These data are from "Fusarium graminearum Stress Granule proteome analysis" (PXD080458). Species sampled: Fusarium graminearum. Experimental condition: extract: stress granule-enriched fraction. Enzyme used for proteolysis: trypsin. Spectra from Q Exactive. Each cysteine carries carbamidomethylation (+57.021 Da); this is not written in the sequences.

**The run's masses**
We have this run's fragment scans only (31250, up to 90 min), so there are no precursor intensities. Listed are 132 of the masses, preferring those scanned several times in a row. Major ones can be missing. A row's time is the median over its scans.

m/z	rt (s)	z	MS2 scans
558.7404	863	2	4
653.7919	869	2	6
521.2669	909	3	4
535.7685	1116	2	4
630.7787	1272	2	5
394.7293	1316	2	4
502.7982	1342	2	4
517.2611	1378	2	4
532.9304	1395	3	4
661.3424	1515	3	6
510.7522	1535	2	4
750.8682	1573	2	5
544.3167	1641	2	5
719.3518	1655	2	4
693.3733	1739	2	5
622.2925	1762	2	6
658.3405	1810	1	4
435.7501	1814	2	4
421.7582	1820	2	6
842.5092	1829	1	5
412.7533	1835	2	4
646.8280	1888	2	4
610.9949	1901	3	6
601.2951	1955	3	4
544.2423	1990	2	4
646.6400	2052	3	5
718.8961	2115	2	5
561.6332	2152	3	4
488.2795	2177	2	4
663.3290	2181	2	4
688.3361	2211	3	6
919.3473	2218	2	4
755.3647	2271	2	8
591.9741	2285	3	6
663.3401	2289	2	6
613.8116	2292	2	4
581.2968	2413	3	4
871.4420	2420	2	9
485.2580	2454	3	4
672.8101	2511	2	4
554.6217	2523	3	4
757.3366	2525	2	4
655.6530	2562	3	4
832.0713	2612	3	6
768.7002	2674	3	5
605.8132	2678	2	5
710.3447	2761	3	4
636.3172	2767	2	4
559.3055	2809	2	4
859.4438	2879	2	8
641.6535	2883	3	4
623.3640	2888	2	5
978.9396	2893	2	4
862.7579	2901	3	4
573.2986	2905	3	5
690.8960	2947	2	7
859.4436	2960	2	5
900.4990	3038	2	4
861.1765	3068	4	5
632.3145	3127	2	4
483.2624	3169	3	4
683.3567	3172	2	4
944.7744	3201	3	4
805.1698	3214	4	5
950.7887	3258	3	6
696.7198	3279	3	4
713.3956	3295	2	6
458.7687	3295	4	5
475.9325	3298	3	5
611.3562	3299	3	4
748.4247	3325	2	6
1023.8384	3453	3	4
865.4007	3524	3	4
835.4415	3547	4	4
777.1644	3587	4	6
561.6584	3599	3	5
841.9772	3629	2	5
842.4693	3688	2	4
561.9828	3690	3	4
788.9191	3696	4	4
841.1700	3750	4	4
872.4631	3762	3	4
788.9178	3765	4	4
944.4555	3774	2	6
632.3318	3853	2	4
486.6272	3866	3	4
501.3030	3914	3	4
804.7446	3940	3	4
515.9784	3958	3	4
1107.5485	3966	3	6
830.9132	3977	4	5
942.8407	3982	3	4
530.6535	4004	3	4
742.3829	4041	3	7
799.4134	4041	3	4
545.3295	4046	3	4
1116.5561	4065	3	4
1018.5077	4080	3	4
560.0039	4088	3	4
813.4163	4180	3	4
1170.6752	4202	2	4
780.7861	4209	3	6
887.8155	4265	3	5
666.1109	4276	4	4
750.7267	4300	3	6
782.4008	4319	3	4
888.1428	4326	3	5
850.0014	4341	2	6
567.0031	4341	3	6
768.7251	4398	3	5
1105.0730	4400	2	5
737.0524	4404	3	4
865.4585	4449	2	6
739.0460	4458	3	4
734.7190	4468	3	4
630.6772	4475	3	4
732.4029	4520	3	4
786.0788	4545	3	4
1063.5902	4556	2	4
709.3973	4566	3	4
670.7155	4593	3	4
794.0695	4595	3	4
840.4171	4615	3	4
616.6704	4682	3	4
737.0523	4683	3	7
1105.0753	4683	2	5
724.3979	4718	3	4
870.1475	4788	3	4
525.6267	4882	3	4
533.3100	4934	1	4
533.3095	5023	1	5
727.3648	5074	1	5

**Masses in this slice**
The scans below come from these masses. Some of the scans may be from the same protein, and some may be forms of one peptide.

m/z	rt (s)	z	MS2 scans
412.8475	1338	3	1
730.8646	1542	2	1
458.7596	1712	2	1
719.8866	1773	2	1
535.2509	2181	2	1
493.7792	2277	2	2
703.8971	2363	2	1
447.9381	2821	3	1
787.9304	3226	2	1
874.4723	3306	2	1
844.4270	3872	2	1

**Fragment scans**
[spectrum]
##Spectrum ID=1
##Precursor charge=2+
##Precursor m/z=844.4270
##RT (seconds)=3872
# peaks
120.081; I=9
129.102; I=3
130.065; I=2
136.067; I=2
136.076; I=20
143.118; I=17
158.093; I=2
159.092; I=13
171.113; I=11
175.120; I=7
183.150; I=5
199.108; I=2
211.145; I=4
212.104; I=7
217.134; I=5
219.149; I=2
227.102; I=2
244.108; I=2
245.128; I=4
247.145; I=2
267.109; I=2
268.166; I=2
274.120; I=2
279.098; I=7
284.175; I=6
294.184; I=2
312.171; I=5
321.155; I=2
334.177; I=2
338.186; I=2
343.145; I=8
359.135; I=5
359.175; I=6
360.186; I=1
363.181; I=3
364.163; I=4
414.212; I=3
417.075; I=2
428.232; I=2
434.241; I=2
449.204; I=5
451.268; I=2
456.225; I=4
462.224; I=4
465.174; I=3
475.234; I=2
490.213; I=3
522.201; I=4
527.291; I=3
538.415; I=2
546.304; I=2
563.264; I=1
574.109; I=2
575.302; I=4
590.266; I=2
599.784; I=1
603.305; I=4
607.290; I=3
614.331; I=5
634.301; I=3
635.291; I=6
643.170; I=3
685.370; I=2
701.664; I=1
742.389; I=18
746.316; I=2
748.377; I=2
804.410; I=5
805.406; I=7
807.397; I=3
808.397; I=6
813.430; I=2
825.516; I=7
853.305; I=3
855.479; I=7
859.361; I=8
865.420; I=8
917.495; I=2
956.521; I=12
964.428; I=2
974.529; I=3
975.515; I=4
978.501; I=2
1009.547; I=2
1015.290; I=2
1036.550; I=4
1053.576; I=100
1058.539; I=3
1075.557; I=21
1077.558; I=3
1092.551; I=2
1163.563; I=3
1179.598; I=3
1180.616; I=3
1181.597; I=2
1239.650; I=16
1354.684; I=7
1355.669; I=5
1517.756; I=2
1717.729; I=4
Fragment matches:
136.076 imm. Y
143.118 a2
158.093 y1-NH3
159.092 imm. W
171.113 b2
175.120 y1
199.108 PT internal
279.098 YD internal
321.155 y2-NH3
334.177 b3
338.186 y2
434.241 y3-NH3
449.204 b4
451.268 y3
527.291 y9 2+
607.290 a5
614.331 y4
635.291 b5
685.370 y5
742.389 y6
807.397 y13-NH3 2+
855.479 y7
956.521 y8
1036.550 y9-NH3
1053.576 y9
1239.650 y10
1354.684 y11
1517.756 y12
Candidate peptides:
  GIYDWPTLGAYLYR, 99%
Protein: NmrA-like domain-containing protein (MDCFG202_LOCUS449401, A0A9N8RKT1, Gibberella zeae)

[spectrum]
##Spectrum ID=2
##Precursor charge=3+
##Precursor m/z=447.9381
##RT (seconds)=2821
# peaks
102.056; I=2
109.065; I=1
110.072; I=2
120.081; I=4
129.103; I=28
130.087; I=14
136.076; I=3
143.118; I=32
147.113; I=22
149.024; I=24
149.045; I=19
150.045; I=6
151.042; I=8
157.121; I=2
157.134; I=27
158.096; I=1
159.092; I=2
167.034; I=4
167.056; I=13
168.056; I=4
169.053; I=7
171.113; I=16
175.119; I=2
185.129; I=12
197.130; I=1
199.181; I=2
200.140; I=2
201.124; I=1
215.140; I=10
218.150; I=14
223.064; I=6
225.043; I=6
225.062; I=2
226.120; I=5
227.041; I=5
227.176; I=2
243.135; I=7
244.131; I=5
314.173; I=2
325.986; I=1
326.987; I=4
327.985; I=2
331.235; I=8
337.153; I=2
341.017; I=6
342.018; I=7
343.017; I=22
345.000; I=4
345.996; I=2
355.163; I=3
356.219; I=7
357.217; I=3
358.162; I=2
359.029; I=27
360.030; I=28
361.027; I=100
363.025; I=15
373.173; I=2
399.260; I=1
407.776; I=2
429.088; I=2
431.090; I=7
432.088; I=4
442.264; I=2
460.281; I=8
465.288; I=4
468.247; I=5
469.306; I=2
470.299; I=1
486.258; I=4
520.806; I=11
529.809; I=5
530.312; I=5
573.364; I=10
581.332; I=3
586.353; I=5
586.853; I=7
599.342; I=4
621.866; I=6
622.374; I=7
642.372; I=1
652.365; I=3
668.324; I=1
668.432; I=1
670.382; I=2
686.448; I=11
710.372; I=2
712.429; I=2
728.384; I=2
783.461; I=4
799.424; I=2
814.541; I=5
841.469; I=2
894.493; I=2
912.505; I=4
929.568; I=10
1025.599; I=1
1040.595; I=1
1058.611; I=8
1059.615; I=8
Fragment matches:
102.056 imm. E
129.103 y1-H2O
130.087 y1-NH3
143.118 a2
147.113 y1
171.113 b2
200.140 y2-H2O
201.124 y2-NH3
218.150 y2
314.173 AIE internal
331.235 y3
355.163 EDK-H2O internal
356.219 LIE internal
357.217 DKL internal
358.162 IED internal
373.173 EDK internal
399.260 y7-NH3 2+
407.776 y7 2+
442.264 parent-NH3 3+
460.281 y4
465.288 y8 2+
469.306 LIEL internal
470.299 DKLI internal
486.258 IEDK internal
520.806 y9-H2O 2+
529.809 y9 2+
530.312 y9 2+ M+1
573.364 y5
586.353 y10 2+
586.853 y10 2+ M+1
621.866 y11 2+
668.432 y6-H2O
686.448 y6
814.541 y7
929.568 y8
1040.595 y9-H2O
1058.611 y9
1059.615 y9 M+1
Candidate peptides:
  VAIEDKLIELAK, 99%
Protein: NmrA-like domain-containing protein (MDCFG202_LOCUS449401, A0A9N8RKT1, Gibberella zeae)

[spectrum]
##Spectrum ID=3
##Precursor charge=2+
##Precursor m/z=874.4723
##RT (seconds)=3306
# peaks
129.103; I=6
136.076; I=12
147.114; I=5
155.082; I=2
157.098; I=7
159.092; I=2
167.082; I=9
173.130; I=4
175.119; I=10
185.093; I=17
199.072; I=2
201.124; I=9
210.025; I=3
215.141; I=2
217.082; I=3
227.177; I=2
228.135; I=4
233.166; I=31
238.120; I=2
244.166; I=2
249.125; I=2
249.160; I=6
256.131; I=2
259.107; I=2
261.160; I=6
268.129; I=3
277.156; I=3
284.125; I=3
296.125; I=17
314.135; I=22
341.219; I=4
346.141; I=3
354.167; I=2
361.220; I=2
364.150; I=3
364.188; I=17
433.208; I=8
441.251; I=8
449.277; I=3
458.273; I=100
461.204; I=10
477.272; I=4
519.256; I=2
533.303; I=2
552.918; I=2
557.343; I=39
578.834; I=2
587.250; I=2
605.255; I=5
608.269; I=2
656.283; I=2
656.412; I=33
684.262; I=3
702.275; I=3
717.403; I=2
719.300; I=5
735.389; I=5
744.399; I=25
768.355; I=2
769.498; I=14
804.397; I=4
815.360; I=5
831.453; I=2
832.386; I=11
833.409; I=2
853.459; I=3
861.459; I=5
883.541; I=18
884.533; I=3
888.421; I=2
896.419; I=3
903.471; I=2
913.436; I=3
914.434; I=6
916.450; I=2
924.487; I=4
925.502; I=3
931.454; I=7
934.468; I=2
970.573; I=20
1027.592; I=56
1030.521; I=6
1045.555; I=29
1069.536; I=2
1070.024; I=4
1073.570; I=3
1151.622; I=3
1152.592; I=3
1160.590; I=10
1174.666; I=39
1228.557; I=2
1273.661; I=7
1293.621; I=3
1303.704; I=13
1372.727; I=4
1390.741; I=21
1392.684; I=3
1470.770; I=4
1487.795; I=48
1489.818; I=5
Fragment matches:
157.098 PS-CO internal
167.082 PS-H2O internal
175.119 y1
185.093 PS internal
199.072 SE-H2O internal
217.082 SE internal
228.135 NL internal
233.166 a2
259.107 GSN internal
261.160 b2
296.125 PSE-H2O internal
314.135 PSE internal
346.141 SEF-H2O internal
361.220 y3
364.150 SEF internal
441.251 y4-NH3
458.273 y4
461.204 PSEF internal
477.272 y9-NH3 2+
557.343 y5
578.834 y11-H2O 2+
605.255 PSEFGS internal
656.412 y6
735.389 y14-H2O 2+
744.399 y14 2+
769.498 y7
883.541 y8
970.573 y9
1027.592 y10
1174.666 y11
1273.661 b12-NH3
1303.704 y12
1372.727 y13-H2O
1390.741 y13
1470.770 y14-NH3
1487.795 y14
Candidate peptides:
  FIPSEFGSNLVVPSVR, 99%
Protein: NmrA-like domain-containing protein (MDCFG202_LOCUS449401, A0A9N8RKT1, Gibberella zeae)

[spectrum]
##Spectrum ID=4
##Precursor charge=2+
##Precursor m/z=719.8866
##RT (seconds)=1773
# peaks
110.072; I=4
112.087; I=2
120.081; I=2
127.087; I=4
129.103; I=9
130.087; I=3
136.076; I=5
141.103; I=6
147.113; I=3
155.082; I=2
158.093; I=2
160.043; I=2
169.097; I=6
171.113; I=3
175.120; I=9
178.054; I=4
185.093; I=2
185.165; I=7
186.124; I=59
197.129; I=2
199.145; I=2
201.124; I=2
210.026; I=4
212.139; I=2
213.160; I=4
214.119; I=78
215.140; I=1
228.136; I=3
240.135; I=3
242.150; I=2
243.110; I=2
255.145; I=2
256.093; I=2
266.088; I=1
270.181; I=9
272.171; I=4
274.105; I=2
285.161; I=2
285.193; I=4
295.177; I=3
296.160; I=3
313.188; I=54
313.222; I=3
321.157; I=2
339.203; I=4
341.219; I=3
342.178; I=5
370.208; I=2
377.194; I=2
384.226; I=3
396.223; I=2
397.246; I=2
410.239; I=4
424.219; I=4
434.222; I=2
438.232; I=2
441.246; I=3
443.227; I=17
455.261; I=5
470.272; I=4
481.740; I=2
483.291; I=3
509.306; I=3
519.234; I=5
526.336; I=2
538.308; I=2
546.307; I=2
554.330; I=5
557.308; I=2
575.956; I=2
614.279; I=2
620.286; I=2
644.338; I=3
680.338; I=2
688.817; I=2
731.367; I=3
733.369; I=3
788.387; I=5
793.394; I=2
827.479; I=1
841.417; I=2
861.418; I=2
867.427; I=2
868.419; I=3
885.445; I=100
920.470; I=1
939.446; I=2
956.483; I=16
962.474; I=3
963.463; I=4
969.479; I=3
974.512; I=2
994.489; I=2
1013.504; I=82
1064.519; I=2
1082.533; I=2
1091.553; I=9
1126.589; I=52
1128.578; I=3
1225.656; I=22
Fragment matches:
112.087 imm. R-NH3
127.087 PG-CO internal
141.103 AP-CO internal
155.082 PG internal
158.093 y1-NH3
169.097 AP internal
171.113 IG internal
175.120 y1
185.093 SP internal
185.165 VI-CO internal
186.124 a2
199.145 VV internal
213.160 VI internal
214.119 b2
242.150 IGA internal
255.145 y2-NH3
270.181 VIG internal
272.171 y2
285.193 a3
295.177 b3-H2O
296.160 b3-NH3
313.188 b3
339.203 IGAP internal
341.219 VIGA internal
434.222 y9-H2O 2+
443.227 y9 2+
470.272 y4
483.291 b5
526.336 a6
554.330 b6
557.308 y5
644.338 y6
731.367 y7
788.387 y8
867.427 y9-H2O
868.419 y9-NH3
885.445 y9
956.483 y10
1013.504 y11
1126.589 y12
1225.656 y13
Candidate peptides:
  NVVIGAPGSSSPTPR, 99%
Protein: Elongator complex protein 4 (FUG_LOCUS72755, A0A2H3GT14, Gibberella zeae)

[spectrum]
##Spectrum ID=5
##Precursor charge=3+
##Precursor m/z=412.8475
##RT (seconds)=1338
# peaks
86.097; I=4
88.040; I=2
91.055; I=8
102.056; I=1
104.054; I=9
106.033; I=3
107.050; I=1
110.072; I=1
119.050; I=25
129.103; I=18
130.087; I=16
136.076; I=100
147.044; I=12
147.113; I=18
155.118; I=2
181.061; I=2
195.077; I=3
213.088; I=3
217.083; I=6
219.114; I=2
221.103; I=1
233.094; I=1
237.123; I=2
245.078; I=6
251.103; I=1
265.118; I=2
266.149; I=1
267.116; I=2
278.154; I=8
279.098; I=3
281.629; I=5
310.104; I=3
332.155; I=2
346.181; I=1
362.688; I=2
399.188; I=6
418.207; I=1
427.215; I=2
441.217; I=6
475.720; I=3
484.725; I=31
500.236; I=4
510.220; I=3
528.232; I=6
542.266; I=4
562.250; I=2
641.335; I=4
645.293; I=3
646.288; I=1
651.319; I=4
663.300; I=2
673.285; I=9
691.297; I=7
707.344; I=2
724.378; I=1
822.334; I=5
Fragment matches: none made
Candidate peptides: none found

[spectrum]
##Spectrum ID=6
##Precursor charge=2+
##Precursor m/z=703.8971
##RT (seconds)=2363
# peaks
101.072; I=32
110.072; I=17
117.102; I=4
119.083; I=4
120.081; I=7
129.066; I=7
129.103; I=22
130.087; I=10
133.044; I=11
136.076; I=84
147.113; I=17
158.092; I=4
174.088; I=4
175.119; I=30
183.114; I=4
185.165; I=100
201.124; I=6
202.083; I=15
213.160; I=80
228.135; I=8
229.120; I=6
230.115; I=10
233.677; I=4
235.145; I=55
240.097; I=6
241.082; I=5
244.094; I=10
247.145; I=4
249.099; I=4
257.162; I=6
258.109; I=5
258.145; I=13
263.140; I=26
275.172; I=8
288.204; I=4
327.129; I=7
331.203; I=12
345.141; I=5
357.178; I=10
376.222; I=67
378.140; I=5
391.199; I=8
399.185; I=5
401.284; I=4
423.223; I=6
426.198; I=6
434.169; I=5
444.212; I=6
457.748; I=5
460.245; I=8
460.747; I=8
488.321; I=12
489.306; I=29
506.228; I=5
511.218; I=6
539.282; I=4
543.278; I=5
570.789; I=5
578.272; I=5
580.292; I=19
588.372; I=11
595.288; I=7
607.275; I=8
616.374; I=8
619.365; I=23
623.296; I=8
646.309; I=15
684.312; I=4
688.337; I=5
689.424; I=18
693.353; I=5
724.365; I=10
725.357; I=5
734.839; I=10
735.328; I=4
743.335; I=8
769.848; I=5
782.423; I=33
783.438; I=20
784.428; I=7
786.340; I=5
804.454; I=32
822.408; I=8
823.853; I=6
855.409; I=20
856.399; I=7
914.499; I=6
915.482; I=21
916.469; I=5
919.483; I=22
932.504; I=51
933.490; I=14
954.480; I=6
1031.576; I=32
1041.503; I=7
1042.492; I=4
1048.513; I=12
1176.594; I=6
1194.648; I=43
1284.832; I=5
Fragment matches:
101.072 imm. Q
129.103 y1-H2O
130.087 y1-NH3
136.076 imm. Y
147.113 y1
183.114 TV-H2O internal
185.165 a2
201.124 TV internal
213.160 b2
228.135 VQ internal
230.115 TQ internal
235.145 VY-CO internal
244.094 QD internal
257.162 y2-H2O
258.145 y2-NH3
263.140 VY internal
275.172 y2
327.129 QDT-H2O internal
345.141 QDT internal
376.222 b3
391.199 YVQ internal
444.212 VQDT internal
457.748 y8-H2O 2+
489.306 y4
506.228 YVQD internal
588.372 y5
689.424 y6
804.454 y7
914.499 y8-H2O
915.482 y8-NH3
932.504 y8
1031.576 b9
1194.648 y10
Candidate peptides:
  IVYVQDTVLTQK, 99%
Protein: NmrA-like domain-containing protein (MDCFG202_LOCUS449401, A0A9N8RKT1, Gibberella zeae)
Likely also present: LDQEHYMSLIR/2 at m/z 702.85, with y1 175.119, b2 229.120, y2 288.204, b3 357.178, y3 401.284, y4 488.321, y5 619.365, y6 782.423, b6 786.340, y7 919.483

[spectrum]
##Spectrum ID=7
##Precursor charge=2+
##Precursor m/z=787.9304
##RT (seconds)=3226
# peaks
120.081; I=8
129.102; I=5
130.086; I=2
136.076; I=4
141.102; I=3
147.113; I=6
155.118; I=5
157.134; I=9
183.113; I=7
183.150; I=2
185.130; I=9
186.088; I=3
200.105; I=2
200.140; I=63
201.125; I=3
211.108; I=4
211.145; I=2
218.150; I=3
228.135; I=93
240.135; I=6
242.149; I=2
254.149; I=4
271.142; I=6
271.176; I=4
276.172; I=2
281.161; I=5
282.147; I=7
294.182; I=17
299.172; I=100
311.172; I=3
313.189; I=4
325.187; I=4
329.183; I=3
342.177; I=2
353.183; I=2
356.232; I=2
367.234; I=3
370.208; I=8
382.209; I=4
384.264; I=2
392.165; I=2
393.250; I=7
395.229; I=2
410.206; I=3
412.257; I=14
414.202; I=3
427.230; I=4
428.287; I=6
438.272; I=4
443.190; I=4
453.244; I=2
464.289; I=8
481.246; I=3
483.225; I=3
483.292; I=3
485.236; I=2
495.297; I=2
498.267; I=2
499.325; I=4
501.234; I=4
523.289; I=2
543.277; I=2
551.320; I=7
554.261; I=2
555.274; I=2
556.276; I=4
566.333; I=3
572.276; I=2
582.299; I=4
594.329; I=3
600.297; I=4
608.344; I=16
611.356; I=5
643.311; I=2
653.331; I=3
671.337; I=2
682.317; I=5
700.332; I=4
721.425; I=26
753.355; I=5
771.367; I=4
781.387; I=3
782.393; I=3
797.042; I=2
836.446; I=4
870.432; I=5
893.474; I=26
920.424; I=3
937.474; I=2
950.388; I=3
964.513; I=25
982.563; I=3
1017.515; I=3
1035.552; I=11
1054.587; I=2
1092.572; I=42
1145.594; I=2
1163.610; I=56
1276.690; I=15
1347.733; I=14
Fragment matches:
120.081 imm. F
129.102 y1-H2O
130.086 y1-NH3
147.113 y1
157.134 IA-CO internal
185.130 IA internal
200.105 AGA internal
200.140 a2
211.108 b2-NH3
228.135 b2
242.149 IAG internal
271.142 AGAA internal
271.176 a3
276.172 y2-H2O
281.161 b3-H2O
282.147 b3-NH3
294.182 y2
299.172 b3
313.189 AIAG internal
329.183 LGSA internal
384.264 a4
393.250 y3
395.229 b4-NH3
412.257 b4
464.289 y4
483.292 b5
523.289 b6-NH3
551.320 y5
594.329 b7-NH3
608.344 y6
611.356 b7
721.425 y7
836.446 y8
893.474 y9
964.513 y10
1035.552 y11
1092.572 y12
1145.594 y13-H2O
1163.610 y13
1276.690 y14
1347.733 y15
Candidate peptides:
  NIAIAGAAGDLGSAVFK, 99%
Protein: NmrA-like domain-containing protein (MDCFG202_LOCUS449401, A0A9N8RKT1, Gibberella zeae)

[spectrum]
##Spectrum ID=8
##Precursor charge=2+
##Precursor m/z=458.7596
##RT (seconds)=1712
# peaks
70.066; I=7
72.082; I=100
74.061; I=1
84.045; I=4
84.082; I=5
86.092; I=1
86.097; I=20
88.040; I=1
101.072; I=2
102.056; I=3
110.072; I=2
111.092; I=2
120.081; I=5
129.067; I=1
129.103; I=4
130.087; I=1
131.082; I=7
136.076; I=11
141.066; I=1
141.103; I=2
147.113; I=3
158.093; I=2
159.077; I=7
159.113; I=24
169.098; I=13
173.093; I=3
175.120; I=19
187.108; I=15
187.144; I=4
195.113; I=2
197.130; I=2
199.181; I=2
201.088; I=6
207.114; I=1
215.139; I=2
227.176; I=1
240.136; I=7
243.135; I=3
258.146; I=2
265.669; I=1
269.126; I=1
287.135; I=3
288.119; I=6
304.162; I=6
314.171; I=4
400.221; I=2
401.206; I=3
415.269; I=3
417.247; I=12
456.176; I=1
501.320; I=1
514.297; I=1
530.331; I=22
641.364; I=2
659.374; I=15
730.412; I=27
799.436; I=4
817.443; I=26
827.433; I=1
Fragment matches:
72.082 imm. V
84.045 imm. E-H2O
86.097 imm. L/I
102.056 imm. E
131.082 SA-CO internal
141.066 SA-H2O internal
158.093 y1-NH3
159.077 SA internal
159.113 a2
169.098 b2-H2O
173.093 AE-CO internal
175.120 y1
187.108 b2
199.181 LI-CO internal
201.088 AE internal
215.139 EL-CO internal
227.176 LI internal
240.136 b3-H2O
243.135 EL internal
258.146 b3
265.669 y4 2+
287.135 y2-NH3
288.119 SAE internal
304.162 y2
314.171 AEL internal
400.221 y3-NH3
401.206 SAEL internal
417.247 y3
530.331 y4
641.364 y5-H2O
659.374 y5
730.412 y6
799.436 y7-H2O
817.443 y7
Candidate peptides:
  VSAELIER, 99%
Protein: Small ribosomal subunit protein uS10 (FUG_LOCUS407419, A0A2H3HTE5, Gibberella zeae)

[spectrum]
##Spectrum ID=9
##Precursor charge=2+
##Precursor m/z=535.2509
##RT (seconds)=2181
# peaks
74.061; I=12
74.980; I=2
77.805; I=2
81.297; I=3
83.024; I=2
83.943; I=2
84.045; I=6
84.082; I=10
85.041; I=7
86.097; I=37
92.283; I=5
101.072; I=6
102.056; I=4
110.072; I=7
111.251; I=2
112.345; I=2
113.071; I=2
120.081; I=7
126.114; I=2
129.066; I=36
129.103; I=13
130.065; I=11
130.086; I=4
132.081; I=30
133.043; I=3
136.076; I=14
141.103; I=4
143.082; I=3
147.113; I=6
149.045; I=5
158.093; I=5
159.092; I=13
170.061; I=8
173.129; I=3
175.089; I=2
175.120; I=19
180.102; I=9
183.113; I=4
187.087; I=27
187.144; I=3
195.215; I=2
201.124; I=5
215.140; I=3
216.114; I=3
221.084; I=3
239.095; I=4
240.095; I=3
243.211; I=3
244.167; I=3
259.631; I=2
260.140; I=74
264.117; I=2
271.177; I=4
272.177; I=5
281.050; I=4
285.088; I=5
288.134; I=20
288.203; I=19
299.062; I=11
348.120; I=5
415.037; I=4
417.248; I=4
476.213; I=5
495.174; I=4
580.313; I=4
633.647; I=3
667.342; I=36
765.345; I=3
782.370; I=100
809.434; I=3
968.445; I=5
Fragment matches:
74.061 a1
84.045 imm. E-H2O
86.097 imm. L/I
102.056 imm. E
136.076 imm. Y
158.093 y1-NH3
159.092 imm. W
175.120 y1
260.140 a2
271.177 y2-NH3
288.134 b2
288.203 y2
417.248 y3
476.213 y7-NH3 2+
495.174 DSYE internal
580.313 y4
667.342 y5
765.345 y6-NH3
782.370 y6
968.445 y7
Candidate peptides:
  TWDSYELR, 99%
Protein: Small ribosomal subunit protein uS10 (FUG_LOCUS407419, A0A2H3HTE5, Gibberella zeae)

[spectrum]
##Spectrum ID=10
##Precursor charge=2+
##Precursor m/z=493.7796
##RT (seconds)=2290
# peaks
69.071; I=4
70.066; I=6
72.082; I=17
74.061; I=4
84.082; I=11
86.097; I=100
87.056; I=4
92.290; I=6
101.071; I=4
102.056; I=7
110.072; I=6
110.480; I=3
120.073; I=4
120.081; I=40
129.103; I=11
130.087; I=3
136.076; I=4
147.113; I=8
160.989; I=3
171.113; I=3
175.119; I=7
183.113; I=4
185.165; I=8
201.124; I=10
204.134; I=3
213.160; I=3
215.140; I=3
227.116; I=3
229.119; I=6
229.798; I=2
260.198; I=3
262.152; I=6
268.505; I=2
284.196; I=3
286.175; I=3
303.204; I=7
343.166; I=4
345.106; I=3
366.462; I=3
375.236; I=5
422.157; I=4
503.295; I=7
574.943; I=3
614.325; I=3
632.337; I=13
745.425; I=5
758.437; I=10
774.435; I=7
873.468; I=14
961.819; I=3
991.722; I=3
Fragment matches:
72.082 imm. V
84.082 imm. K-NH3
86.097 imm. L/I
87.056 imm. N
129.103 y1-H2O
130.087 y1-NH3
147.113 y1
171.113 LG internal
201.124 a2
229.119 b2
284.196 LLG internal
286.175 y3-NH3
303.204 y3
343.166 b3
345.106 DND internal
758.437 y7
873.468 y8
Candidate peptides:
  LDNDLLGVK, 70%
Protein: NmrA-like domain-containing protein (MDCFG202_LOCUS449401, A0A9N8RKT1, Gibberella zeae), if the peptide is right

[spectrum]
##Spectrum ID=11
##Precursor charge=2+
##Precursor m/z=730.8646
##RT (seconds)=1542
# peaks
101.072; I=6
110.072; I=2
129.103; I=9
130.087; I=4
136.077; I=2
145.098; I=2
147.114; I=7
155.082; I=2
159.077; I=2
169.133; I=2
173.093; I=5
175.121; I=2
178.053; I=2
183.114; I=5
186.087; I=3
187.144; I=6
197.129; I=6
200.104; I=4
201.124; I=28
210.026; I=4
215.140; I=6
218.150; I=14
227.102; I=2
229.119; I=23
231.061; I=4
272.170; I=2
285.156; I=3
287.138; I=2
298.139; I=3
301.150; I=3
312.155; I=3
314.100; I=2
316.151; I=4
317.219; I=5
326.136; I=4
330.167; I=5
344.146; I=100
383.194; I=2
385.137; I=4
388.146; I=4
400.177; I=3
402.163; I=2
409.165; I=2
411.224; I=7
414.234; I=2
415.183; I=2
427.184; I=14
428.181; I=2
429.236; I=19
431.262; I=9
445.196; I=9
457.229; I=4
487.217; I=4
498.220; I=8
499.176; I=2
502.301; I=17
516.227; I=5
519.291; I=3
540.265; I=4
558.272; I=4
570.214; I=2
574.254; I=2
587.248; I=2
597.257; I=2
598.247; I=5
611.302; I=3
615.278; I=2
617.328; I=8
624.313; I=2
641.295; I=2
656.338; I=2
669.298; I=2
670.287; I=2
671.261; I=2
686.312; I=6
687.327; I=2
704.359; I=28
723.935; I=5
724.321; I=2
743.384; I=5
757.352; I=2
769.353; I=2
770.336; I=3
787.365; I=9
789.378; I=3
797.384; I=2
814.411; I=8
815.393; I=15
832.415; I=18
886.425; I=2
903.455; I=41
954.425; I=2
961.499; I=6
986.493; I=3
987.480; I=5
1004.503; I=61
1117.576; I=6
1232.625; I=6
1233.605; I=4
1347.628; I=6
Fragment matches:
101.072 imm. Q
129.103 y1-H2O
130.087 y1-NH3
145.098 TA-CO internal
147.114 y1
155.082 TA-H2O internal
173.093 TA internal
186.087 AN internal
187.144 IT-CO internal
197.129 IT-H2O internal
200.104 AQ internal
201.124 a2
215.140 IT internal
218.150 y2
229.119 b2
231.061 DD internal
285.156 ANV internal
287.138 AQS internal
301.150 TAQ internal
312.155 DIT-H2O internal
316.151 a3
317.219 y3
326.136 b3-H2O
330.167 DIT internal
344.146 b3
388.146 SDAN internal
402.163 AQSD internal
414.234 y4-NH3
429.236 a4
431.262 y4
445.196 DDIT internal
457.229 b4
502.301 y5
540.265 b5-H2O
611.302 b6-H2O
617.328 y6
687.327 y7-NH3
704.359 y7
814.411 y8-H2O
815.393 y8-NH3
832.415 y8
886.425 y9-NH3
903.455 y9
986.493 y10-H2O
987.480 y10-NH3
1004.503 y10
1232.625 y12
Candidate peptides:
  IDDITAQSDANVAK, 99%
Protein: NmrA-like domain-containing protein (MDCFG202_LOCUS449401, A0A9N8RKT1, Gibberella zeae)

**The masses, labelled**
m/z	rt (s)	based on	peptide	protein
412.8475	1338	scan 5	not assigned	-
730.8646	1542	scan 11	IDDITAQSDANVAK	NmrA-like domain-containing protein (A0A9N8RKT1)
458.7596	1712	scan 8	VSAELIER	Small ribosomal subunit protein uS10 (A0A2H3HTE5)
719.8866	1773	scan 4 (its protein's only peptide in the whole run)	NVVIGAPGSSSPTPR	Elongator complex protein 4 (A0A2H3GT14) (rests on one peptide)
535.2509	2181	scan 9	TWDSYELR	Small ribosomal subunit protein uS10 (A0A2H3HTE5)
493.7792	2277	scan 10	LDNDLLGVK (uncertain)	NmrA-like domain-containing protein (A0A9N8RKT1), if the peptide is right
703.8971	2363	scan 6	IVYVQDTVLTQK	NmrA-like domain-containing protein (A0A9N8RKT1)
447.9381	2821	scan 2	VAIEDKLIELAK	NmrA-like domain-containing protein (A0A9N8RKT1)
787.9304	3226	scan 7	NIAIAGAAGDLGSAVFK	NmrA-like domain-containing protein (A0A9N8RKT1)
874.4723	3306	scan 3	FIPSEFGSNLVVPSVR	NmrA-like domain-containing protein (A0A9N8RKT1)
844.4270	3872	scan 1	GIYDWPTLGAYLYR	NmrA-like domain-containing protein (A0A9N8RKT1)

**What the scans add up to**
- Scans 1, 2, 3, 6, 7 and 11: 6 peptides of NmrA-like domain-containing protein (MDCFG202_LOCUS449401, A0A9N8RKT1, Gibberella zeae). These scans cover residues 6-22, 98-113, 122-133, 201-212 and 234-261 of its 299 residues. Scan 10 may belong here too.
- Scans 8 and 9: 2 peptides of Small ribosomal subunit protein uS10 (FUG_LOCUS407419, A0A2H3HTE5, Gibberella zeae). These scans cover residues 34-41 and 75-82 of its 116 residues.